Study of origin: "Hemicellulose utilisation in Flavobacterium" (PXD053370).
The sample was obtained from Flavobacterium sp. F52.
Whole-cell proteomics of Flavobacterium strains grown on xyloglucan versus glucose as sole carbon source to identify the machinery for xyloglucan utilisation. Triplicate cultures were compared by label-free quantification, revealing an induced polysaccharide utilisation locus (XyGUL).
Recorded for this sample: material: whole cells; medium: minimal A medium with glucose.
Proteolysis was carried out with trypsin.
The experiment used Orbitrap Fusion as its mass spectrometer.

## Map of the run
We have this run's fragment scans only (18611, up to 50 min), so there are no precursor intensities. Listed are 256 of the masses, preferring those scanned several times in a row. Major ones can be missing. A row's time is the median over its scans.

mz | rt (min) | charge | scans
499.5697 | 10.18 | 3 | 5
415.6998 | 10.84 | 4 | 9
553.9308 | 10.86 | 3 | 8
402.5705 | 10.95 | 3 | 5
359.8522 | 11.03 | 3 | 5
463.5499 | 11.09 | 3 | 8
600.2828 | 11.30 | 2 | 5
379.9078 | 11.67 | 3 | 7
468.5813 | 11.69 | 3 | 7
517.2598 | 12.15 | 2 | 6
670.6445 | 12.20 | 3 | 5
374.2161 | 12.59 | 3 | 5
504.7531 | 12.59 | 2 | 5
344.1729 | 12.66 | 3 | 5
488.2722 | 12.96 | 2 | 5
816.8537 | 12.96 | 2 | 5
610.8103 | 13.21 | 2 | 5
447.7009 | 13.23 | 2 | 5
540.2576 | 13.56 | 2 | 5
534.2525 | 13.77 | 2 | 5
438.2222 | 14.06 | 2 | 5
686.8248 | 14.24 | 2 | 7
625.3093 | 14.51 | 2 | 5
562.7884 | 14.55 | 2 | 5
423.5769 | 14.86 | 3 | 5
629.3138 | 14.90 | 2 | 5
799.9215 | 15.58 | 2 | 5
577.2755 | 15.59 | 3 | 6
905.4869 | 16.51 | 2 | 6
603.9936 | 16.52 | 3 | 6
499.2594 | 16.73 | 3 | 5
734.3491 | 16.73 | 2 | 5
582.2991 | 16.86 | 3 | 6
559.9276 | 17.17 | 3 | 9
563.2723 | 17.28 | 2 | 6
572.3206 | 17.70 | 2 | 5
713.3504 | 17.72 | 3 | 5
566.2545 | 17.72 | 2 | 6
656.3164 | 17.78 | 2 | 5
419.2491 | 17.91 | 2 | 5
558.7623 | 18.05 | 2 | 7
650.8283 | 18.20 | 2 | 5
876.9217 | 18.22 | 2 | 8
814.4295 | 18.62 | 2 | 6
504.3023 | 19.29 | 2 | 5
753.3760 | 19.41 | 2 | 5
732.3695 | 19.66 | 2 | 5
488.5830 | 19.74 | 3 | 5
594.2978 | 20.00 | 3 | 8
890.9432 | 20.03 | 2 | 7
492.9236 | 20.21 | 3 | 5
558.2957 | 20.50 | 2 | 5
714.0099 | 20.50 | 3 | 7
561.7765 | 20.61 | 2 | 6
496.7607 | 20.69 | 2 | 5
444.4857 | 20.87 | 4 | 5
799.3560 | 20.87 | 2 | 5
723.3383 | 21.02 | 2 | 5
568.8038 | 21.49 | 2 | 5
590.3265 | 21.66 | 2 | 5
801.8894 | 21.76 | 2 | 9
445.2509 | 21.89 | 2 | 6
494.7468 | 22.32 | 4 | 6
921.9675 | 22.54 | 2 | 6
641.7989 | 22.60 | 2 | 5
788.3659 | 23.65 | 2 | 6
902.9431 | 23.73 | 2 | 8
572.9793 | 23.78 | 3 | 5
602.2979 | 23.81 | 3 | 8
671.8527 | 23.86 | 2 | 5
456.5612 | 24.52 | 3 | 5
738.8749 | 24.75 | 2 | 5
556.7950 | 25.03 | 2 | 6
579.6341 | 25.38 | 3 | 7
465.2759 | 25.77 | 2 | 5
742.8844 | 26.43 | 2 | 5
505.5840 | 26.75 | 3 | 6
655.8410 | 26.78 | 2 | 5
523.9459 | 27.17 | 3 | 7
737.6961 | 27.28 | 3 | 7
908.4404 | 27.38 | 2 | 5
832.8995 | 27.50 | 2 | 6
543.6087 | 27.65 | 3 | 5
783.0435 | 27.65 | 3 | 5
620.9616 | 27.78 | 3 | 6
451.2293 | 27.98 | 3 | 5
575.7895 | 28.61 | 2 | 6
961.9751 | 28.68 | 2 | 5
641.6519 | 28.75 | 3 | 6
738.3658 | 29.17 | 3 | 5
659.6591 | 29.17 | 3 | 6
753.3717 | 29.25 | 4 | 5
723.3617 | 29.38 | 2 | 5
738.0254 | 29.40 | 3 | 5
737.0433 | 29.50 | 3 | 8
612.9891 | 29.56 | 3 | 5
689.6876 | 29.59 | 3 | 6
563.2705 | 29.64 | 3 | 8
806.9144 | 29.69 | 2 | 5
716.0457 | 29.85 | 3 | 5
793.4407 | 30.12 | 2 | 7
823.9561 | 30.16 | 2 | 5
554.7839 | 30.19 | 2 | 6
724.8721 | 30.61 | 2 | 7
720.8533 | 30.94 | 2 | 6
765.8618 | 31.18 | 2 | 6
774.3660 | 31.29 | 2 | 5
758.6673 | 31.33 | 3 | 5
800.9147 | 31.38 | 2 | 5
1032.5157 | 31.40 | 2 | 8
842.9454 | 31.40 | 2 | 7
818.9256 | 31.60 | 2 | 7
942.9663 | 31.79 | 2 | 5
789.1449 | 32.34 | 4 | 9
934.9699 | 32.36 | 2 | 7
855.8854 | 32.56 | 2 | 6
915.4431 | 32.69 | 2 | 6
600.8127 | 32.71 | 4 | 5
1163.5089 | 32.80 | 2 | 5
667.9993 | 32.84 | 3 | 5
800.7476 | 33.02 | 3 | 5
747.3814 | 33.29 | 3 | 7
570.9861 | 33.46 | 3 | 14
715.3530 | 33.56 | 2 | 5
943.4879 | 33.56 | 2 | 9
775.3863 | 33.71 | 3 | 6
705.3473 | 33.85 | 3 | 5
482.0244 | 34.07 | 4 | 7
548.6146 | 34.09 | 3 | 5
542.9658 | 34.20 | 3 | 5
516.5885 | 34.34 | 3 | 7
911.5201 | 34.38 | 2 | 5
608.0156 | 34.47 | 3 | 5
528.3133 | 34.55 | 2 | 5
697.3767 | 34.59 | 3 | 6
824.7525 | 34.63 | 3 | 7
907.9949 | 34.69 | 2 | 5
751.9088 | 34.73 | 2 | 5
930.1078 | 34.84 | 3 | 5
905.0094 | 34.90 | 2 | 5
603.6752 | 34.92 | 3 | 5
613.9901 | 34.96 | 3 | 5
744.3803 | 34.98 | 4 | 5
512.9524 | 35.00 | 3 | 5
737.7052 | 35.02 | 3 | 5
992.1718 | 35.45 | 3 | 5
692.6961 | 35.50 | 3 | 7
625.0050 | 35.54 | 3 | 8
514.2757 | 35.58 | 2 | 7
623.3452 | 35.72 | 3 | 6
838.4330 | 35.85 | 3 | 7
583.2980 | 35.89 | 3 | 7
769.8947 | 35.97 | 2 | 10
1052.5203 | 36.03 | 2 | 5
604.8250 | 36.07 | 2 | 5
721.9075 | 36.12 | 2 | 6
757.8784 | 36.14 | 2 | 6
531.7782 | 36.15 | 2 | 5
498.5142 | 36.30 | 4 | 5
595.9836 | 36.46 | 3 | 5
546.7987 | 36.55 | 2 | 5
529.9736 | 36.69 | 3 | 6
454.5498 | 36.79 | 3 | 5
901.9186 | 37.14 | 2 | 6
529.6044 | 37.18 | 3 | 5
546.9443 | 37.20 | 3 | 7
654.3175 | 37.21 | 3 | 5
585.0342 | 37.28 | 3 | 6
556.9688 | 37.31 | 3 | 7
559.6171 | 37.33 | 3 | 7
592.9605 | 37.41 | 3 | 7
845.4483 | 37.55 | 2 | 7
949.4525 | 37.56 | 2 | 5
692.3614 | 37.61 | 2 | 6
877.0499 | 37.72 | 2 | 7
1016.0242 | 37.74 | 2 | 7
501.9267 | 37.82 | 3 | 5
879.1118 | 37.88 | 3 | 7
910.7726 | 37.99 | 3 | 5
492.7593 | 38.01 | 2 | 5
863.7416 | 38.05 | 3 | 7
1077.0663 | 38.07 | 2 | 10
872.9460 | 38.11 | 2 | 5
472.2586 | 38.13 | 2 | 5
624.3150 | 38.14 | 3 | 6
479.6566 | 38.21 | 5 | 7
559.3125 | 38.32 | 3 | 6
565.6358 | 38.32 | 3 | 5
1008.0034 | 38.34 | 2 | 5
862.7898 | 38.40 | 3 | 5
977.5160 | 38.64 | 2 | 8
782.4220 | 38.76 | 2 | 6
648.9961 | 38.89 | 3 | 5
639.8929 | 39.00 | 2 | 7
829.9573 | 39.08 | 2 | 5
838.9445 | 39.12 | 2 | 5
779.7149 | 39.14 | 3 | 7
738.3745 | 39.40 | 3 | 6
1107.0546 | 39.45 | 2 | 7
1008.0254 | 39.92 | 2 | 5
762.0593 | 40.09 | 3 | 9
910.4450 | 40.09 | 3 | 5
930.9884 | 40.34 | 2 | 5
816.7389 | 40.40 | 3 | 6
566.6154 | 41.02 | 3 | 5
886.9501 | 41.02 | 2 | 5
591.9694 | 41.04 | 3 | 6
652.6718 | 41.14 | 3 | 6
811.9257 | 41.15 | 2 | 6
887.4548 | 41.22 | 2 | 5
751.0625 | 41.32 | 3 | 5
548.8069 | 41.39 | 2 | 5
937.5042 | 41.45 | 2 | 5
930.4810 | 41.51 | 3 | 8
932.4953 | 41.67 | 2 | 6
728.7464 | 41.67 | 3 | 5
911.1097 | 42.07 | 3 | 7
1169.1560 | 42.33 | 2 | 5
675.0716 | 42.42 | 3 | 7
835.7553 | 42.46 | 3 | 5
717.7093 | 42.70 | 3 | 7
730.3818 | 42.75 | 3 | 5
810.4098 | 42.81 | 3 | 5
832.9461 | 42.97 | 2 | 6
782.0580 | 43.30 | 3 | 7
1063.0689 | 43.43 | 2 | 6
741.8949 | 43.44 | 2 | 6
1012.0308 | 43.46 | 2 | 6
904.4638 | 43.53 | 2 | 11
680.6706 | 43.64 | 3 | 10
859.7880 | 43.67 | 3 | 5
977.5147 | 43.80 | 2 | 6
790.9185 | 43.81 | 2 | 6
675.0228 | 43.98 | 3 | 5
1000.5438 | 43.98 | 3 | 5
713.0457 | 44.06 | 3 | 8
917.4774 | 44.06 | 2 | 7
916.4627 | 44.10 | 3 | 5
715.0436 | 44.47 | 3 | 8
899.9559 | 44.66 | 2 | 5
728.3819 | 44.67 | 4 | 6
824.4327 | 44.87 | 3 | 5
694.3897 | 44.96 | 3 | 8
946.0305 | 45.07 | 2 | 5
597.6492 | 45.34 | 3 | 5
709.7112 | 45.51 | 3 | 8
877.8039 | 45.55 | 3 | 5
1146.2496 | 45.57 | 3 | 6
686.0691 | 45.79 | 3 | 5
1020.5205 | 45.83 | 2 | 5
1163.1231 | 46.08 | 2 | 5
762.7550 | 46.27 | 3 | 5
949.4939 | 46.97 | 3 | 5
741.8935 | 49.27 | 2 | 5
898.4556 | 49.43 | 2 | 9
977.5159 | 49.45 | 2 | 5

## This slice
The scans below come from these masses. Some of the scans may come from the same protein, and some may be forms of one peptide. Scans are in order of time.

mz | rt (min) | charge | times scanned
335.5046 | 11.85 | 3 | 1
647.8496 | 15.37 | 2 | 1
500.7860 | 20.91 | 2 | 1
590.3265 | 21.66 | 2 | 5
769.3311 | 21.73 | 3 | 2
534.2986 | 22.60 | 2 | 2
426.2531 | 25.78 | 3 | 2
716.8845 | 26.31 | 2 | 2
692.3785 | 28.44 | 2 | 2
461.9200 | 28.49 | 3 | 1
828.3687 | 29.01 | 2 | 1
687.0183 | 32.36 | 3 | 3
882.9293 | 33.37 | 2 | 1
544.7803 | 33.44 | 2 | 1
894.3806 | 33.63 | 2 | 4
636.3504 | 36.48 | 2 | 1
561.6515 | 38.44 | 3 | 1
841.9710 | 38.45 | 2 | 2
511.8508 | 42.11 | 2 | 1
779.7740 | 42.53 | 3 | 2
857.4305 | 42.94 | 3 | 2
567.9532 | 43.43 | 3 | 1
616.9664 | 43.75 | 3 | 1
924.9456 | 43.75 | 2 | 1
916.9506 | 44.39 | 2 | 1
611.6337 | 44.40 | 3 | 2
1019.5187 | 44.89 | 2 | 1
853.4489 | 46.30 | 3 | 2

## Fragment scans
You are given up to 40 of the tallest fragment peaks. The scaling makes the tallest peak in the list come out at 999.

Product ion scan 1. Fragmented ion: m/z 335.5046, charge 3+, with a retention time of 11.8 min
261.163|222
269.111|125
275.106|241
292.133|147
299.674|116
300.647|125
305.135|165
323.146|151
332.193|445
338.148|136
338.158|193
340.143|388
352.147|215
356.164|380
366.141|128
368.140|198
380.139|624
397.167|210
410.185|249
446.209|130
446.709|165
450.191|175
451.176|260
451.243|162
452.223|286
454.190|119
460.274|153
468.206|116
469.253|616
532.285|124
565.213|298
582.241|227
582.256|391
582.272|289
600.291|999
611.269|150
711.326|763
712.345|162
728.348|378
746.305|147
Annotation: y5-NH3++ 292.133 | y5++ 300.647 | int. HAN 323.146 | y3 332.193 | int. MHA 340.143 | y6-NH3++ 356.164 | int. QMH 397.167 | y7++ 446.209 | y4-H2O 451.243 | y4-NH3 452.223 | y4 469.253 | y5 600.291 | y6-NH3 711.326 | y6 728.348
Putative peptide: IYQMHANK
Conf.: confident
Source protein: Elongation factor G (fusA, A0ABY0LZK5, Flavobacterium anhuiense)

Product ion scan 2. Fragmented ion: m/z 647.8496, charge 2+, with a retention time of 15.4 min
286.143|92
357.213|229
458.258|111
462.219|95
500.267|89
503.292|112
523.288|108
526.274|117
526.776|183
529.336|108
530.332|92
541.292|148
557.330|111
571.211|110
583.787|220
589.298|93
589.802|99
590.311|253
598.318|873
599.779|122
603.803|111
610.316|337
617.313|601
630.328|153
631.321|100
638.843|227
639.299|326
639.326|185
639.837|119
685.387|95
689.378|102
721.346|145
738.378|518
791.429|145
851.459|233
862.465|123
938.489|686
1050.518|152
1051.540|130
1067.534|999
Annotation: b3 357.213 | int. KESI 458.258 | y5 523.288 | a5 529.336 | b5 557.330 | y11-NH3++ 589.802 | y11++ 598.318 | y6 610.316 | prec-H2O++ 638.843 | b6 685.387 | y7-NH3 721.346 | y7 738.378 | y8 851.459 | y9 938.489 | y10-NH3 1050.518 | y10 1067.534
Putative peptide: VKESIQSGTFAK
Conf.: confident
Source protein: Uncharacterized protein (BB050_01670, A0AAC9D171, Flavobacterium anhuiense)

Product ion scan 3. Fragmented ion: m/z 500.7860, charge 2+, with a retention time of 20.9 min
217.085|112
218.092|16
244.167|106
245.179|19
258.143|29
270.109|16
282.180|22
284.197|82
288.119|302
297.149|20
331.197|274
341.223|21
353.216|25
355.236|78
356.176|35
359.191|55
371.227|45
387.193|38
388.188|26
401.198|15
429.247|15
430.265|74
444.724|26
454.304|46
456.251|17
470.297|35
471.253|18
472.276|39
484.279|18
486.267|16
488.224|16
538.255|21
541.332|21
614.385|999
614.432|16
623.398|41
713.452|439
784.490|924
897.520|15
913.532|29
Annotation: b2 217.085 | y2 244.167 | int. AVS 258.143 | b3-H2O 270.109 | int. AVL 284.197 | b3 288.119 | y3 331.197 | int. AVLA 355.236 | int. LAVS 371.227 | y4 430.265 | y5-NH3 484.279 | y6 614.385 | y7 713.452 | y8 784.490 | y9 913.532
Putative peptide: SEAVLAVSPK
Conf.: confident
Source protein: ATP phosphoribosyltransferase (hisG, A0A444VYC7, Flavobacterium anhuiense)

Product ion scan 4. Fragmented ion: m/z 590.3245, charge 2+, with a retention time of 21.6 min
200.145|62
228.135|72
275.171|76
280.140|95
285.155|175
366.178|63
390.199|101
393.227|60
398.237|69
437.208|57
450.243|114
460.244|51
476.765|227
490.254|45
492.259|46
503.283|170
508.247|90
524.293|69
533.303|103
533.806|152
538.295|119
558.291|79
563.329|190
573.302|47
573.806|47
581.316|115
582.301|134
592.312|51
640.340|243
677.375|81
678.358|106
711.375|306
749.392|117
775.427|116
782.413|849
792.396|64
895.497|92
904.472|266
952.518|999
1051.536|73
Annotation: b2 228.135 | y3 275.171 | int. AAH 280.140 | b3 285.155 | int. HID 366.178 | y4 390.199 | int. IAAH 393.227 | b4 398.237 | y10++ 476.765 | y5 503.283 | y11-H2O++ 524.293 | y11++ 533.303 | prec-H2O++ 581.316 | y6 640.340 | b7 677.375 | y7 711.375 | y8 782.413 | y9 895.497 | y10 952.518
Putative peptide: NIGIAAHIDAGK
Conf.: confident
Source protein: Elongation factor G (fusA, A0ABY0LZK5, Flavobacterium anhuiense)

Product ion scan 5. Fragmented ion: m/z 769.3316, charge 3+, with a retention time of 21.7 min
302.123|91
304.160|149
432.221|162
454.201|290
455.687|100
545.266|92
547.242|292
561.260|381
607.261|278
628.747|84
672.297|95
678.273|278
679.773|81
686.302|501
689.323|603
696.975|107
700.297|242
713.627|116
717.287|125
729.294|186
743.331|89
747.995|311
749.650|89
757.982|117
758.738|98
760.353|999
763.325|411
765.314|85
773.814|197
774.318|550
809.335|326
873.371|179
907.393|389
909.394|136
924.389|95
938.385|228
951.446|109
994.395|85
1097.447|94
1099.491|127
Annotation: y2 304.160 | y3 432.221 | y7++ 454.201 | y8++ 547.242 | y4 561.260 | b12++ 607.261 | y5-NH3 672.297 | y10++ 678.273 | y5 689.323 | b13++ 700.297 | y6-NH3 743.331 | prec-CH4SO+++ 747.995 | y6 760.353 | prec-H2O+++ 763.325 | b14++ 773.814 | b15++ 809.335 | b16++ 873.371 | y7 907.393 | b10 951.446
Putative peptide: IGEVHDGAATM[Oxidation]DWM[Oxidation]AQEQER
Conf.: fairly confident
Source protein: Elongation factor G (fusA, A0ABY0LZK5, Flavobacterium anhuiense)

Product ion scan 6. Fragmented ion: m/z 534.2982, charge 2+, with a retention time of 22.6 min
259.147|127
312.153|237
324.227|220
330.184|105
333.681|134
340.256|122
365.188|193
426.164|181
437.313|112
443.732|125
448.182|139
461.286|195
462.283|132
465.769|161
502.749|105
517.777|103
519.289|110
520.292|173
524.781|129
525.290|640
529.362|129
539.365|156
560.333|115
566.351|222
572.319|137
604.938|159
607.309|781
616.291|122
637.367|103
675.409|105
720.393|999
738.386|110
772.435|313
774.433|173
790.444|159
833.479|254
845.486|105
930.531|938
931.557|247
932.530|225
Annotation: int. PII 324.227 | int. IIL 340.256 | y3 365.188 | int. PIIL 437.313 | b4 461.286 | y8++ 465.769 | prec-H2O++ 525.290 | int. PIILE 566.351 | y5 607.309 | y6 720.393 | b7-H2O 772.435 | b7 790.444 | y7 833.479 | y8 930.531
Putative peptide: HPIILESMK
Conf.: confident
Source protein: Elongation factor G (fusA, A0ABY0LZK5, Flavobacterium anhuiense)

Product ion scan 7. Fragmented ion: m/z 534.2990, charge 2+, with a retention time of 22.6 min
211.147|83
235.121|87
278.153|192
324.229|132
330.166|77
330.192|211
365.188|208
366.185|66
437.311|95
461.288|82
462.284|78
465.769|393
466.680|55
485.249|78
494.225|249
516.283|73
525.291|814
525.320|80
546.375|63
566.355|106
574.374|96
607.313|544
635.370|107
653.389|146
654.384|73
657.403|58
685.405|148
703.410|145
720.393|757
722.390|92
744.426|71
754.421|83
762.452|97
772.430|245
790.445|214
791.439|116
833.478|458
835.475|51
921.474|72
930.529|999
The same precursor as scan 6 and at about the same time. Shared peaks include that scan's b4, b7, y3, y5, y6, y7, y8 and y8++.
Annotation: b2 235.121 | y2 278.153 | int. PII 324.229 | int. LES 330.166 | b3-H2O 330.192 | y3 365.188 | int. PIIL 437.311 | b4 461.288 | y8++ 465.769 | y4 494.225 | prec-H2O++ 525.291 | a5 546.375 | int. PIILE 566.355 | b5 574.374 | y5 607.313 | int. PIILES 653.389 | b6-H2O 685.405 | b6 703.410 | y6 720.393 | a7 762.452 | b7-H2O 772.430 | b7 790.445 | y7 833.478 | b8 921.474 | y8 930.529
Putative peptide: HPIILESMK
Conf.: confident
Source protein: Elongation factor G (fusA, A0ABY0LZK5, Flavobacterium anhuiense)

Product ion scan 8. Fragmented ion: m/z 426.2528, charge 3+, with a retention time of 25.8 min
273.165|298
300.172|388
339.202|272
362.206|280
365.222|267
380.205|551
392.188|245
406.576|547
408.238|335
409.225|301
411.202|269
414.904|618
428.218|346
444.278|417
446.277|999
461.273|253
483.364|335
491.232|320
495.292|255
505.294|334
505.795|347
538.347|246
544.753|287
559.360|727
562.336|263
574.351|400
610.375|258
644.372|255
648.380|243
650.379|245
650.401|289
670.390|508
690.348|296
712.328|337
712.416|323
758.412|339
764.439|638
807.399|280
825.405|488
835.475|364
Annotation: b3 380.205 | y3 446.277 | y4 559.360 | y5-NH3 670.390
Putative peptide: NHKPLQLWLK
Conf.: fairly confident

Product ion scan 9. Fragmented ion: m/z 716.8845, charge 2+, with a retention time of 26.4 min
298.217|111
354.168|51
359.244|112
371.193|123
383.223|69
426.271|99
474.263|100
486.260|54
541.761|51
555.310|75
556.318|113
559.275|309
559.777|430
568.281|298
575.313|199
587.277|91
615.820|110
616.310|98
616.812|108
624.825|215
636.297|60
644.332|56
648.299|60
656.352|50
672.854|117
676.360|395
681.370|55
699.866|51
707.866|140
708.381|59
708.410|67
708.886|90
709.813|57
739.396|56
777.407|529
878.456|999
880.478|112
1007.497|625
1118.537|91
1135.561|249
Annotation: b3 298.217 | y3 359.244 | int. LQE 371.193 | b4 426.271 | y4 474.263 | b5 555.310 | y10-H2O++ 559.275 | y10-NH3++ 559.777 | y10++ 568.281 | y5 575.313 | y11-H2O++ 615.820 | y11-NH3++ 616.310 | y11-NH3++ isotope 616.812 | y11++ 624.825 | b6 656.352 | y12-NH3++ 672.854 | y6 676.360 | y12++ 681.370 | prec-H2O++ 707.866 | prec-NH3++ 708.381 | prec-NH3++ isotope 708.886 | b7-H2O 739.396 | y7 777.407 | y8 878.456 | y9 1007.497 | y10-NH3 1118.537 | y10 1135.561
Putative peptide: ALLQETTTTDAIR
Conf.: confident
Source protein: 2,3,4,5-tetrahydropyridine-2,6-dicarboxylate N-succinyltransferase (dapD, A0AAC9D0A7, Flavobacterium anhuiense)

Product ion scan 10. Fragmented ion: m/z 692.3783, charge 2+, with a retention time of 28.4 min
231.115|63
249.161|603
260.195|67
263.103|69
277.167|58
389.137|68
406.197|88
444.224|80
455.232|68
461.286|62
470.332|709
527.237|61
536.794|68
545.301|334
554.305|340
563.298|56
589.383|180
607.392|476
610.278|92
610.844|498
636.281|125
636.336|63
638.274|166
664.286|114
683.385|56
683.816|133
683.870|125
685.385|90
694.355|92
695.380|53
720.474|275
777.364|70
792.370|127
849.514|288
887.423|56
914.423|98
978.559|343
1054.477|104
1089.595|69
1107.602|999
Annotation: a2 249.161 | y2 260.195 | b3 406.197 | int. IHPI 461.286 | y4 470.332 | y9-H2O++ 545.301 | y9++ 554.305 | y5 607.392 | y10++ 610.844 | a5 636.281 | b5 664.286 | prec-NH3++ 683.870 | y6 720.474 | b6 777.364 | y7 849.514 | b7 914.423 | y8 978.559 | y9-H2O 1089.595 | y9 1107.602
Putative peptide: YIEEEIHPILK
Conf.: confident
Source protein: GAF domain-containing protein (SAMN02927916_2952, A0ABY0LV37, Flavobacterium anhuiense)

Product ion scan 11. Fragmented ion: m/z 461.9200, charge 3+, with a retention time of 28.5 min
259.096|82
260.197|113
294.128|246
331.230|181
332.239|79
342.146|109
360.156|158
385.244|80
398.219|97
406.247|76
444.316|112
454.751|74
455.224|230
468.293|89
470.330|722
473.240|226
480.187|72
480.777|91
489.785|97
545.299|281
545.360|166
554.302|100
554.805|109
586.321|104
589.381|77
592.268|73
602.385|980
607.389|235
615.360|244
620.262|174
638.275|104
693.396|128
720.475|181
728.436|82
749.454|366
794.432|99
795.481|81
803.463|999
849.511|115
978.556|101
Same neutral mass as scan 10, in a different charge state and at about the same time. Recurring here: that scan's y2, y4, y5, y6, y7, y8 and y9++.
Annotation: y2 260.197 | y4 470.330 | y8-H2O++ 480.777 | y8++ 489.785 | y9-H2O++ 545.299 | y9++ 554.302 | y9++ isotope 554.805 | y5 607.389 | y6 720.475 | y7 849.511 | y8 978.556
Putative peptide: YIEEEIHPILK
Conf.: confident
Source protein: GAF domain-containing protein (SAMN02927916_2952, A0ABY0LV37, Flavobacterium anhuiense)

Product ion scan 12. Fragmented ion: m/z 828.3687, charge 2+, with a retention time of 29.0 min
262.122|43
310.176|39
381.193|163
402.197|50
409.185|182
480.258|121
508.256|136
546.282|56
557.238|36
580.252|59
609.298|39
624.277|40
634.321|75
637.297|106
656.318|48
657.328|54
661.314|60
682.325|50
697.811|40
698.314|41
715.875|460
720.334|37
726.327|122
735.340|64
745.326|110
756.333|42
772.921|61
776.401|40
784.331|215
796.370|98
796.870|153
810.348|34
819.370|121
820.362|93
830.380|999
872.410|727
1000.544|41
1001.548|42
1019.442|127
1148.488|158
Annotation: b3 262.122 | a4 381.193 | b4 409.185 | a5 480.258 | b5 508.256 | a6 609.298 | y11++ 624.277 | b6 637.297 | y12++ 697.811 | y12++ isotope 698.314 | y13++ 726.327 | prec-H2O++ 819.370 | y9 1019.442 | y10 1148.488
Putative peptide: GFGFVEMPNDSEAQK
Conf.: fairly confident
Source protein: RNA recognition motif protein (BB050_01320, A0A1G5BC01, Flavobacterium anhuiense)

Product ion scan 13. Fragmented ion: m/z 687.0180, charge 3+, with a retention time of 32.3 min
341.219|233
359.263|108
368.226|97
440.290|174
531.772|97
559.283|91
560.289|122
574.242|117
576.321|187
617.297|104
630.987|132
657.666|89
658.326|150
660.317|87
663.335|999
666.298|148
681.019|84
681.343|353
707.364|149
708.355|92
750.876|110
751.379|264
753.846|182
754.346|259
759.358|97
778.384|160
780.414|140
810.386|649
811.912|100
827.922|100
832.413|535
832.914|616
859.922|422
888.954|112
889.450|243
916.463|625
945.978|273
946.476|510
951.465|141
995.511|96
Annotation: y3 359.263 | b5 559.283 | y9++ 576.321 | y15+++ 630.987 | y16+++ 663.335 | prec-H2O+++ 681.019 | prec-NH3+++ 681.343 | y11++ 707.364 | y12++ 750.876 | y6 780.414 | y13++ 832.413 | y13++ isotope 832.914 | y14++ 888.954 | y15++ 945.978 | y15++ isotope 946.476
Putative peptide: APNLYSFDKDKYEEVLK
Conf.: fairly confident
Source protein: NUDIX hydrolase (NU08_3738, A0A444VU18, Flavobacterium anhuiense)

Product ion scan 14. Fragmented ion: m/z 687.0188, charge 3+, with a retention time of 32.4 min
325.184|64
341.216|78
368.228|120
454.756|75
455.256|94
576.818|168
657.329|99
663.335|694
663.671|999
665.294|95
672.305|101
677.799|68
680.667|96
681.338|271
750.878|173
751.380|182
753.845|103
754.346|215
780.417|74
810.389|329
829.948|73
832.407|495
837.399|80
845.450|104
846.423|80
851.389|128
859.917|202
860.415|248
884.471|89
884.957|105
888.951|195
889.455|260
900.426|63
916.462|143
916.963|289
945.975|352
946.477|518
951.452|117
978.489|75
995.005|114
The same precursor as scan 13 and at about the same time. The peaks in common include that scan's y6, y12++, y13++, y14++, y15++ and y16+++.
Annotation: int. PNL 325.184 | y7++ 454.756 | y16+++ 663.335 | y16+++ isotope 663.671 | prec-NH3+++ 681.338 | y12++ 750.878 | y12++ isotope 751.380 | y6 780.417 | y13++ 832.407 | y14++ 888.951 | y14++ isotope 889.455 | b15++ 900.426 | y15++ 945.975 | y15++ isotope 946.477
Putative peptide: APNLYSFDKDKYEEVLK
Conf.: fairly confident
Source protein: NUDIX hydrolase (NU08_3738, A0A444VU18, Flavobacterium anhuiense)

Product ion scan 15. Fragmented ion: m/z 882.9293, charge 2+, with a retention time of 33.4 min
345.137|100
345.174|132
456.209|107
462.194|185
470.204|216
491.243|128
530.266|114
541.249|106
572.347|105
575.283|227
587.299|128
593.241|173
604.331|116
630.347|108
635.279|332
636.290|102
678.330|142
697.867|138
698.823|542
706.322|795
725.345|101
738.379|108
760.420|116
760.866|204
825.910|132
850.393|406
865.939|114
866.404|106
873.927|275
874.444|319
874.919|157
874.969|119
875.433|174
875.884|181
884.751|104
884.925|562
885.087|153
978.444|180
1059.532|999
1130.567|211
Annotation: int. PDSGV 456.209 | b5-H2O 470.204 | y4 491.243 | y10++ 530.266 | y5-NH3 587.299 | y5 604.331 | b6 635.279 | a7 678.330 | b7 706.322 | y14++ 725.345 | y7 760.420 | y15++ 760.866 | prec-H2O++ 873.927 | y10 1059.532 | y11 1130.567
Putative peptide: MLAGDFAPDSGVISQEK
Conf.: fairly confident

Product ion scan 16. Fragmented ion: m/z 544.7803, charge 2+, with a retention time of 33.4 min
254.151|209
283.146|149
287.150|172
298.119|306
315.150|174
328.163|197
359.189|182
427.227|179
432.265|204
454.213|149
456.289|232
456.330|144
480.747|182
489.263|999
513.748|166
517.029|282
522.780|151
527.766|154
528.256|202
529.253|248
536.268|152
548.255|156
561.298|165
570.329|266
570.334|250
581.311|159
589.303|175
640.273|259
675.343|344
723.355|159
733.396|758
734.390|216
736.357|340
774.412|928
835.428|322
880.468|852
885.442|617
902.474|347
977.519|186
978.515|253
Annotation: a2 287.150 | b2-NH3 298.119 | b2 315.150 | y3 432.265 | b4 528.256 | prec-NH3++ 536.268 | y4 561.298 | b5-NH3 640.273 | y5 675.343 | y6 774.412 | y7-NH3 885.442 | y7 902.474
Putative peptide: WQVNEWVK
Conf.: confident
Source protein: 2,3,4,5-tetrahydropyridine-2,6-dicarboxylate N-succinyltransferase (dapD, A0AAC9D0A7, Flavobacterium anhuiense)

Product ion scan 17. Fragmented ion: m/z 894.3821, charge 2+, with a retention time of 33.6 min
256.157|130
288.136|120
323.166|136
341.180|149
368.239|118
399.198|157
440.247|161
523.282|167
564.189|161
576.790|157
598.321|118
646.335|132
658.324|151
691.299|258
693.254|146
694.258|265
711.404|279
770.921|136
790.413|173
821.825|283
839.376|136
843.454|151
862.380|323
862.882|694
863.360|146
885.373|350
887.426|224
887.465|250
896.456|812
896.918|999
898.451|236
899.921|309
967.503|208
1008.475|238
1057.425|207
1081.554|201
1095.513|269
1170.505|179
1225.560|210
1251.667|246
Annotation: y3 399.198 | y5 691.299 | b5 693.254 | prec-CH4SO++ 862.380 | prec-H2O++ 885.373 | y8 1008.475 | y9 1095.513
Putative peptide: M[Oxidation]ETWESGIFEYHDK
Conf.: fairly confident
Source protein: 2,3,4,5-tetrahydropyridine-2,6-dicarboxylate N-succinyltransferase (dapD, A0AAC9D0A7, Flavobacterium anhuiense)

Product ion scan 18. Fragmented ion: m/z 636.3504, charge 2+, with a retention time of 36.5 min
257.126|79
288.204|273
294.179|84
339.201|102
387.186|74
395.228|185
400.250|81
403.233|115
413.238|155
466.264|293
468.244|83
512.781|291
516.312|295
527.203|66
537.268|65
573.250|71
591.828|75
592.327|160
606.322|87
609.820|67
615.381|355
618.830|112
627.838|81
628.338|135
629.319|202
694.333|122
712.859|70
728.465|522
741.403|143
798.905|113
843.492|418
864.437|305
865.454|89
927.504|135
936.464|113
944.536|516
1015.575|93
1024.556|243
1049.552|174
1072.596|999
Annotation: y2 288.204 | y3 403.233 | y4 516.312 | b6-NH3 527.203 | y11-H2O++ 591.828 | y5 615.381 | prec-NH3++ 627.838 | y6 728.465
Putative peptide: ADGATQIVLDLR
Conf.: fairly confident

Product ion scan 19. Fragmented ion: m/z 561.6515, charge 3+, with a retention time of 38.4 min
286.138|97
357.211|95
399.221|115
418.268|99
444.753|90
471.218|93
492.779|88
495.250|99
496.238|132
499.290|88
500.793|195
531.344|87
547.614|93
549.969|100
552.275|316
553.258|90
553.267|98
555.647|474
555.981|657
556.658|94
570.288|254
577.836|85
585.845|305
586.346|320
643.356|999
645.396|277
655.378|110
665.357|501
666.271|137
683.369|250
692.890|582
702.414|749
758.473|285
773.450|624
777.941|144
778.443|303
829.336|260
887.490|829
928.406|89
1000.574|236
Annotation: int. DGI 286.138 | int. DGIL 399.221 | b5-H2O 495.250 | b5-NH3 496.238 | y9++ 500.793 | b6-H2O 552.275 | b6-NH3 553.258 | prec-H2O+++ 555.647 | prec-NH3+++ 555.981 | b6 570.288 | y11++ 585.845 | y11++ isotope 586.346 | y12++ 643.356 | y5 645.396 | a7 655.378 | b7-H2O 665.357 | b7 683.369 | y13++ 692.890 | y6 702.414 | y7 773.450 | y15++ 777.941 | b8-H2O 778.443 | y8 887.490 | y9 1000.574
Putative peptide: QGIVDGILNAGEQLKK
Conf.: confident
Source protein: TLP18.3, Psb32 and MOLO-1 founding protein of phosphatase (SAMN02927916_4596, A0ABY0M492, Flavobacterium anhuiense)

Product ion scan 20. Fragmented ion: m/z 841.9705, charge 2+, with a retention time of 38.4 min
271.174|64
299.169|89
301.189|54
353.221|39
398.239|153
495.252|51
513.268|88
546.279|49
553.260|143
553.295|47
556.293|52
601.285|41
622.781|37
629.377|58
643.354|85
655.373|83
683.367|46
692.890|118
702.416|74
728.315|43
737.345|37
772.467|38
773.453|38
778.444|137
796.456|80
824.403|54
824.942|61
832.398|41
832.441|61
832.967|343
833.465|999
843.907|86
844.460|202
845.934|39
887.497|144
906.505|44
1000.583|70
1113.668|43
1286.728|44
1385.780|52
Same neutral mass as scan 19, in a different charge state and at about the same time. Recurring here: scan 19's b7, y6, y7, y8, y9, y12++ and y13++.
Annotation: a3 271.174 | b3 299.169 | b4 398.239 | b5-H2O 495.252 | b5 513.268 | b6-NH3 553.260 | y12++ 643.354 | a7 655.373 | b7 683.367 | y13++ 692.890 | y6 702.416 | y7 773.453 | b8-H2O 778.444 | b8 796.456 | prec-H2O++ 832.967 | prec-NH3++ 833.465 | y8 887.497 | y9 1000.583 | y10 1113.668
Putative peptide: QGIVDGILNAGEQLKK
Conf.: confident
Source protein: TLP18.3, Psb32 and MOLO-1 founding protein of phosphatase (SAMN02927916_4596, A0ABY0M492, Flavobacterium anhuiense)

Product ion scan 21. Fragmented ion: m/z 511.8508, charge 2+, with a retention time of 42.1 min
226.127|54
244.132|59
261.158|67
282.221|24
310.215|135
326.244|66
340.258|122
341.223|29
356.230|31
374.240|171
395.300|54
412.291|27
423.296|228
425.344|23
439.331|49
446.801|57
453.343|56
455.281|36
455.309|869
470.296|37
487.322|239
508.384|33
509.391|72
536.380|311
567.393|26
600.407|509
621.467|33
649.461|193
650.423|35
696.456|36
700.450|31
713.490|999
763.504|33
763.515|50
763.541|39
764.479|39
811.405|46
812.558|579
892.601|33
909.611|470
Annotation: y2-NH3 244.132 | y2 261.158 | a3 282.221 | b3 310.215 | int. VLL 326.244 | int. LLL 340.258 | y3-H2O 356.230 | y3 374.240 | a4 395.300 | b4 423.296 | int. VLLL 439.331 | y8-NH3++ 446.801 | int. LLLL 453.343 | y8++ 455.309 | y4-NH3 470.296 | y4 487.322 | a5 508.384 | b5 536.380 | y5 600.407 | a6 621.467 | b6 649.461 | y6 713.490 | y7 812.558 | y8 909.611
Putative peptide: IPVLLLLNK
Conf.: confident
Source protein: GTPase Era (era, A0A444W111, Flavobacterium anhuiense)

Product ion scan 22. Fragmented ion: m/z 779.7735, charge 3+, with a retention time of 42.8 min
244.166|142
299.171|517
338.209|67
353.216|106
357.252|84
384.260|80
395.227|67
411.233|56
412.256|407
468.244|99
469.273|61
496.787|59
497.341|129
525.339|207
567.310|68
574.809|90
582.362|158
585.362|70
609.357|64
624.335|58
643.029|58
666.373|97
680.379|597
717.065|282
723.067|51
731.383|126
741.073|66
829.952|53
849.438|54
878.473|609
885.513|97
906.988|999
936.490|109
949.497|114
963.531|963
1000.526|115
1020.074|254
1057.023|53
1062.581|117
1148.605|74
Annotation: -
Putative peptide: unknown
Some peaks fit a peptide that may have been co-isolated: VAQIIGPVVDVVFNGKDVELPK, charge 3, m/z 779.44; its peaks: y2 244.166 | b3 299.171 | y3 357.252 | b4 412.256 | b5 525.339 | b6 582.362 | y5 585.362

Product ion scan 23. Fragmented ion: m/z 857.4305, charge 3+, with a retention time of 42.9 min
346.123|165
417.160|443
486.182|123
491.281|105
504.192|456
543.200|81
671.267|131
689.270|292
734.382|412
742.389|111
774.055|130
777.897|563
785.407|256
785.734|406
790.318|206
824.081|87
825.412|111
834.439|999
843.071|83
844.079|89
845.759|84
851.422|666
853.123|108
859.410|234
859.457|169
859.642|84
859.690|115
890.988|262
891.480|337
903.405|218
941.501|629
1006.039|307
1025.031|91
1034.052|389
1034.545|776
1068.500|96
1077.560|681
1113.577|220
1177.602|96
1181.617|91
Annotation: b3 346.123 | b4 417.160 | b5-H2O 486.182 | b5 504.192 | b6-H2O 543.200 | b7-H2O 671.267 | b7 689.270 | y13++ 734.382 | y21+++ 742.389 | y14++ 777.897 | y22+++ 785.407 | y22+++ isotope 785.734 | b8 790.318 | y15++ 834.439 | prec-H2O+++ 851.422 | y16++ 890.988 | b9 903.405 | y17++ 941.501 | y19-H2O++ 1025.031 | y19++ 1034.052 | y19++ isotope 1034.545 | y20++ 1077.560 | y22++ 1177.602
Putative peptide: TDEASGQTIISGMGELHLDILVDR
Conf.: fairly confident
Source protein: Elongation factor G (fusA, A0ABY0LZK5, Flavobacterium anhuiense)

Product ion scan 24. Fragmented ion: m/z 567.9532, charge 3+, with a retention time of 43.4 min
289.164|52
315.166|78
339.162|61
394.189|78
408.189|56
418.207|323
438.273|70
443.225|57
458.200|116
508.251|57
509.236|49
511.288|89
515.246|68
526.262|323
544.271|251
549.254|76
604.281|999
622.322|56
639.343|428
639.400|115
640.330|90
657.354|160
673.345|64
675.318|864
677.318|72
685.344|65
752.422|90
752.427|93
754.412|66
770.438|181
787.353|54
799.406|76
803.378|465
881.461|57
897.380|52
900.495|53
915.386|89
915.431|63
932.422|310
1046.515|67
Annotation: y2 289.164 | b3 315.166 | y3 418.207 | b4 443.225 | y7-NH3++ 458.200 | b5-H2O 526.262 | b5 544.271 | y4 604.281 | b6-H2O 639.343 | b6-NH3 640.330 | b6 657.354 | y5 675.318 | y11-H2O++ 685.344 | b7-H2O 752.427 | b7 770.438 | y6 803.378 | b8-H2O 881.461 | y7-NH3 915.386 | y7 932.422
Putative peptide: NSLQTIIEQAWENR
Conf.: confident
Source protein: 2,3,4,5-tetrahydropyridine-2,6-dicarboxylate N-succinyltransferase (dapD, A0AAC9D0A7, Flavobacterium anhuiense)

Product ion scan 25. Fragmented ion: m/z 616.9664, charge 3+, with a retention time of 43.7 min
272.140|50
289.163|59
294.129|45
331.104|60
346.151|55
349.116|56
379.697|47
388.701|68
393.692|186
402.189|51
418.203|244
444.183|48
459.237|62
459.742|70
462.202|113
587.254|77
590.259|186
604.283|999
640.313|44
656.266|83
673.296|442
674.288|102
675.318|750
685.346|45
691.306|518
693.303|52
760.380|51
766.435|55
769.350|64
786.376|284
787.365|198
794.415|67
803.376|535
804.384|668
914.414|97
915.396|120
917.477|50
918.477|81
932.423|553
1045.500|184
Compared with scan 24, the neutral mass is about 147.04 Da heavier. Shared peaks include scan 24's y2, y3, y4, y5, y6 and y7. Moved by the same mass: that scan's b3 to 462.202 (b4 here), b4 to 590.259 (b5 here), b5 to 691.306 (b6 here), b6 to 804.384 (b7 here), b7 to 917.477 (b8 here).
Annotation: y2 289.163 | y4-NH3++ 294.129 | b3-H2O 331.104 | b3 349.116 | y6++ 402.189 | y3 418.203 | b4-H2O 444.183 | b4 462.202 | y4-NH3 587.254 | b5 590.259 | y4 604.283 | b6-H2O 673.296 | b6-NH3 674.288 | y5 675.318 | y11-H2O++ 685.346 | b6 691.306 | b7-H2O 786.376 | b7-NH3 787.365 | y13++ 794.415 | y6 803.376 | b7 804.384 | y7-H2O 914.414 | y7-NH3 915.396 | b8 917.477 | y7 932.423 | y8 1045.500
Putative peptide: M[Oxidation]NSLQTIIEQAWENR
Conf.: confident
Source protein: 2,3,4,5-tetrahydropyridine-2,6-dicarboxylate N-succinyltransferase (dapD, A0AAC9D0A7, Flavobacterium anhuiense)

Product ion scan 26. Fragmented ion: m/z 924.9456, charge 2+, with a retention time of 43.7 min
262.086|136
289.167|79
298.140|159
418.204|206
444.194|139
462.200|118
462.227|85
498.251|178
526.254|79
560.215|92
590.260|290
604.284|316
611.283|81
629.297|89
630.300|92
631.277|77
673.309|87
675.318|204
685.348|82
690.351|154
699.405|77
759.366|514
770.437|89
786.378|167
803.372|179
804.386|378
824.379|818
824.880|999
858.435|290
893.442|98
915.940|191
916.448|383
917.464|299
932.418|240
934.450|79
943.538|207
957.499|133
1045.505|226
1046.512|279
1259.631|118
Same neutral mass as scan 25, in a different charge state and at about the same time. Shared peaks include scan 25's b8, y2, y3, y4, y5, y6, y7 and y8.
Annotation: b2 262.086 | y2 289.167 | y3 418.204 | b4-H2O 444.194 | b4 462.200 | b5 590.260 | y4 604.284 | y5 675.318 | y11-H2O++ 685.348 | b7-H2O 786.378 | y6 803.372 | b7 804.386 | prec-H2O++ 915.940 | prec-NH3++ 916.448 | b8 917.464 | y7 932.418 | y8 1045.505 | b9 1046.512 | y10 1259.631
Putative peptide: M[Oxidation]NSLQTIIEQAWENR
Conf.: confident
Source protein: 2,3,4,5-tetrahydropyridine-2,6-dicarboxylate N-succinyltransferase (dapD, A0AAC9D0A7, Flavobacterium anhuiense)
Likely interfering peptide: SLPEAMMMVVPEAWEK, charge 2, m/z 924.44; its peaks: b5 498.251 | b6 629.297 | y6 759.366 | y7 858.435 | y8 957.499

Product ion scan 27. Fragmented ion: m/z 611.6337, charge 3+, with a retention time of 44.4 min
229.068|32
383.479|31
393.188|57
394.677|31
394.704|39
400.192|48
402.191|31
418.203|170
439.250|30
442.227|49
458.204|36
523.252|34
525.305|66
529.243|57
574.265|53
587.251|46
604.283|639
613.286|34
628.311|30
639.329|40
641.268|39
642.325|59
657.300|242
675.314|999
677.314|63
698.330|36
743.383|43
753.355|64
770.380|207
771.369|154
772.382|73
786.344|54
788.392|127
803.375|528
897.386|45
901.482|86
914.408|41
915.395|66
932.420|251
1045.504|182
Relative to scan 26, this peptide measures about 16.00 Da lighter. The peaks in common include scan 26's y3, y4, y6, y7 and y8. Shifted by that mass: scan 26's b5 to 574.265, b7 to 788.392, b8 to 901.482.
Annotation: b2-NH3 229.068 | y6-H2O++ 393.188 | y3-H2O 400.192 | y6++ 402.191 | y3 418.203 | int. IEQA 442.227 | y7-NH3++ 458.204 | y8++ 523.252 | b5 574.265 | y4-NH3 587.251 | y4 604.283 | b6-H2O 657.300 | b6 675.314 | b7-H2O 770.380 | b7-NH3 771.369 | y6-NH3 786.344 | b7 788.392 | y6 803.375 | b8 901.482 | y7-H2O 914.408 | y7-NH3 915.395 | y7 932.420 | y8 1045.504
Putative peptide: MNSLQTIIEQAWENR
Conf.: confident
Source protein: 2,3,4,5-tetrahydropyridine-2,6-dicarboxylate N-succinyltransferase (dapD, A0AAC9D0A7, Flavobacterium anhuiense)

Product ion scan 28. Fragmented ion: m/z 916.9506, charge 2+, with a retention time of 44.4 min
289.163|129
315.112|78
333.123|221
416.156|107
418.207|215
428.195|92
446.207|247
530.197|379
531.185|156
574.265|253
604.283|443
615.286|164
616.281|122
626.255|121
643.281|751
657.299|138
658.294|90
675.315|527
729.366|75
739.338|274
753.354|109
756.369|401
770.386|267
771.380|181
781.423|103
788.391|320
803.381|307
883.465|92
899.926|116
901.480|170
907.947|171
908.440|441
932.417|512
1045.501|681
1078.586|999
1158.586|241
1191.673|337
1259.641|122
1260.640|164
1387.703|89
Same neutral mass as scan 27, in a different charge state and at about the same time. Recurring here: that scan's b6, b7, b8, y3, y4, y6, y7 and y8.
Annotation: y2 289.163 | b3-H2O 315.112 | b3 333.123 | y3 418.207 | b4-H2O 428.195 | b4 446.207 | b5 574.265 | y4 604.283 | b6-H2O 657.299 | b6-NH3 658.294 | b6 675.315 | b7-H2O 770.386 | b7-NH3 771.380 | b7 788.391 | y6 803.381 | b8-H2O 883.465 | b8 901.480 | prec-H2O++ 907.947 | prec-NH3++ 908.440 | y7 932.417 | y8 1045.501 | b10 1158.586 | y10 1259.641 | y10 isotope 1260.640 | y11 1387.703
Putative peptide: MNSLQTIIEQAWENR
Conf.: confident
Source protein: 2,3,4,5-tetrahydropyridine-2,6-dicarboxylate N-succinyltransferase (dapD, A0AAC9D0A7, Flavobacterium anhuiense)
Likely interfering peptide: DNWNILPSLSYIGVSR, charge 2, m/z 917.47; its peaks: b3 416.156 | b4 530.197 | b5 643.281 | b6 756.369 | y7 781.423 | y10 1078.586 | y11 1191.673

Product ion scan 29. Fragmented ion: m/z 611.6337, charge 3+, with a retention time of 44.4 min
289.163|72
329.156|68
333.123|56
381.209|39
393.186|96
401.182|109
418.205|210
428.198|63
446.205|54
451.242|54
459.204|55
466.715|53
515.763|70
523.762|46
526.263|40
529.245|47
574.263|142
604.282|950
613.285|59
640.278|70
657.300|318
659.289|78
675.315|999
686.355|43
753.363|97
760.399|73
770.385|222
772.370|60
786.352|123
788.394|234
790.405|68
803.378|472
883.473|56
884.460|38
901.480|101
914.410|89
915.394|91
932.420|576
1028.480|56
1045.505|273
Same precursor as scan 27 and at about the same time. Shared peaks include scan 27's b6, b7, b8, y3, y4, y6, y7 and y8.
Annotation: y2 289.163 | y5-H2O++ 329.156 | b3 333.123 | y6-H2O++ 393.186 | y3-NH3 401.182 | y3 418.205 | b4-H2O 428.198 | b4 446.205 | y7++ 466.715 | b5 574.263 | y4 604.282 | b6-H2O 657.300 | b6 675.315 | a7 760.399 | b7-H2O 770.385 | y6-NH3 786.352 | b7 788.394 | y6 803.378 | b8-H2O 883.473 | b8-NH3 884.460 | b8 901.480 | y7-H2O 914.410 | y7-NH3 915.394 | y7 932.420 | y8-NH3 1028.480 | y8 1045.505
Putative peptide: MNSLQTIIEQAWENR
Conf.: confident
Source protein: 2,3,4,5-tetrahydropyridine-2,6-dicarboxylate N-succinyltransferase (dapD, A0AAC9D0A7, Flavobacterium anhuiense)

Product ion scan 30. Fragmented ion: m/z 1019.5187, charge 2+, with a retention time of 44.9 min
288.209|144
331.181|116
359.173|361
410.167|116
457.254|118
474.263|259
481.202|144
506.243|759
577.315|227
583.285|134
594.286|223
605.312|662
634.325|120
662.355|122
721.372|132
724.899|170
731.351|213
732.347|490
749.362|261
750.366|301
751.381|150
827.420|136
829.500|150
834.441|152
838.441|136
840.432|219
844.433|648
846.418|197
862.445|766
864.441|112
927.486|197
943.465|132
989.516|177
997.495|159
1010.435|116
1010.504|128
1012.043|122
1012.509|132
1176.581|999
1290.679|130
Annotation: a3 331.181 | b3 359.173 | y4 474.263 | b4 506.243 | a5 577.315 | b5 605.312 | a7 721.372 | b7-H2O 731.351 | y6 732.347 | b7 749.362 | y7-H2O 827.420 | y15++ 840.432 | b8-H2O 844.433 | b8 862.445 | prec-H2O++ 1010.504 | y10 1176.581
Putative peptide: MNIFVGSLPFSIEEADLR
Conf.: fairly confident
Source protein: RNA recognition motif protein (BB050_01320, A0A1G5BC01, Flavobacterium anhuiense)

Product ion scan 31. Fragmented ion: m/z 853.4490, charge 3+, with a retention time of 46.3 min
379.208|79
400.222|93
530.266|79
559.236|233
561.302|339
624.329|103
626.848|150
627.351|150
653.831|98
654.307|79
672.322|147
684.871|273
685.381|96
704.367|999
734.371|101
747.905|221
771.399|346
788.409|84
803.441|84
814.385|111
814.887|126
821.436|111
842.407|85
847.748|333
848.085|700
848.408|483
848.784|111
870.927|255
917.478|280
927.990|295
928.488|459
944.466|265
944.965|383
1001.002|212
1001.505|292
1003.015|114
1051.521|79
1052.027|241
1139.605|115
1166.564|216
Annotation: y3 379.208 | b6 624.329 | y11++ 653.831 | y6 704.367 | b7 771.399 | y7 803.441 | y8 917.478 | b11 1139.605
Putative peptide: VPNAEIFPISALQNFNVPEVFGR
Conf.: fairly confident
Source protein: GTPase Era (era, A0A444W111, Flavobacterium anhuiense)

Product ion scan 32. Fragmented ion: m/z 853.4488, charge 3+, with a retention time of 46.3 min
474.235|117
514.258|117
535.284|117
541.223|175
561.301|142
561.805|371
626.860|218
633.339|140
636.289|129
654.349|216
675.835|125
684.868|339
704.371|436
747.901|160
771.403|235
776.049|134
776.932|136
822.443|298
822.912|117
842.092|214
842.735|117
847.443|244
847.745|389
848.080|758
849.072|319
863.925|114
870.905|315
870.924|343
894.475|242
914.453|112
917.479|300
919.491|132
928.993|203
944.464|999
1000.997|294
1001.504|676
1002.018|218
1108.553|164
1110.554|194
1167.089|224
The same precursor as scan 31 and at about the same time. The peaks in common include that scan's b7, y6 and y8.
Annotation: y6 704.371 | b7 771.403 | prec-H2O+++ 847.443 | y16++ 894.475 | y8 917.479
Putative peptide: VPNAEIFPISALQNFNVPEVFGR
Conf.: tentative
Source protein: GTPase Era (era, A0A444W111, Flavobacterium anhuiense), if the peptide is right

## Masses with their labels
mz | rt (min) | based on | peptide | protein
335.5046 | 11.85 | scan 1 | IYQMHANK | fusA
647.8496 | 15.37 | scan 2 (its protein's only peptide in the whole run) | VKESIQSGTFAK | Uncharacterized protein (A0AAC9D171) (rests on one peptide)
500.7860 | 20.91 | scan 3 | SEAVLAVSPK | hisG
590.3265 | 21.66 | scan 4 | NIGIAAHIDAGK | fusA
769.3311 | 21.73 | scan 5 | IGEVHDGAATM[Oxidation]DWM[Oxidation]AQEQER | fusA
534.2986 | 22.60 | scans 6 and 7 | HPIILESMK | fusA
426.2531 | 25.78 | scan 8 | NHKPLQLWLK | -
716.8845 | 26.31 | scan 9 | ALLQETTTTDAIR | dapD
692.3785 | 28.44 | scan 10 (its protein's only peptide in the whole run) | YIEEEIHPILK | GAF domain-containing protein (A0ABY0LV37) (rests on one peptide)
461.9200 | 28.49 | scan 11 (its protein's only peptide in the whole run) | YIEEEIHPILK | GAF domain-containing protein (A0ABY0LV37) (rests on one peptide)
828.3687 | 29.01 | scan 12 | GFGFVEMPNDSEAQK | RNA recognition motif protein (A0A1G5BC01)
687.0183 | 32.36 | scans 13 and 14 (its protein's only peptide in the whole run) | APNLYSFDKDKYEEVLK | NUDIX hydrolase (A0A444VU18) (rests on one peptide)
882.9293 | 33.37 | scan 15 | MLAGDFAPDSGVISQEK | -
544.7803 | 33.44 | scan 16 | WQVNEWVK | dapD
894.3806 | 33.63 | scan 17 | M[Oxidation]ETWESGIFEYHDK | dapD
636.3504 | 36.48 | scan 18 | ADGATQIVLDLR | -
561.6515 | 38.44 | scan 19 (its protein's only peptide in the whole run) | QGIVDGILNAGEQLKK | TLP18.3, Psb32 and MOLO-1 founding protein of phosphatase (A0ABY0M492) (rests on one peptide)
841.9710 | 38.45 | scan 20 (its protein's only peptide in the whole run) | QGIVDGILNAGEQLKK | TLP18.3, Psb32 and MOLO-1 founding protein of phosphatase (A0ABY0M492) (rests on one peptide)
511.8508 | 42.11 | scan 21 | IPVLLLLNK | era
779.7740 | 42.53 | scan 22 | not assigned | -
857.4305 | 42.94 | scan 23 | TDEASGQTIISGMGELHLDILVDR | fusA
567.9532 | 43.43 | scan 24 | NSLQTIIEQAWENR | dapD
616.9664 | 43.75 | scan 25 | M[Oxidation]NSLQTIIEQAWENR | dapD
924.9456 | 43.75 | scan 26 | M[Oxidation]NSLQTIIEQAWENR | dapD
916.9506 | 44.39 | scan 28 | MNSLQTIIEQAWENR | dapD
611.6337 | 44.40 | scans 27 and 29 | MNSLQTIIEQAWENR | dapD
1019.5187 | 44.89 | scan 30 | MNIFVGSLPFSIEEADLR | RNA recognition motif protein (A0A1G5BC01)
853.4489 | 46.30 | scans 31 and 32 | VPNAEIFPISALQNFNVPEVFGR | era

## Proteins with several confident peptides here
- Scans 1, 4, 5, 6, 7 and 23: 5 peptides of Elongation factor G (fusA, A0ABY0LZK5, Flavobacterium anhuiense). These scans cover residues 10-21, 38-57, 374-381, 413-421 and 460-483 of its 718 residues.
- Scans 9, 16, 17, 24, 25, 26, 27, 28 and 29: 5 peptides of 2,3,4,5-tetrahydropyridine-2,6-dicarboxylate N-succinyltransferase (dapD, A0AAC9D0A7, Flavobacterium anhuiense). These scans cover residues 1-28, 49-56 and 68-81 of its 271 residues.
- Scans 12 and 30: 2 peptides of RNA recognition motif protein (BB050_01320, A0A1G5BC01, Flavobacterium anhuiense). These scans cover residues 1-18 and 43-57 of its 114 residues.
- Scans 21 and 31: 2 peptides of GTPase Era (era, A0A444W111, Flavobacterium anhuiense). These scans cover residues 113-121 and 141-163 of its 293 residues. Scan 32 may belong here too.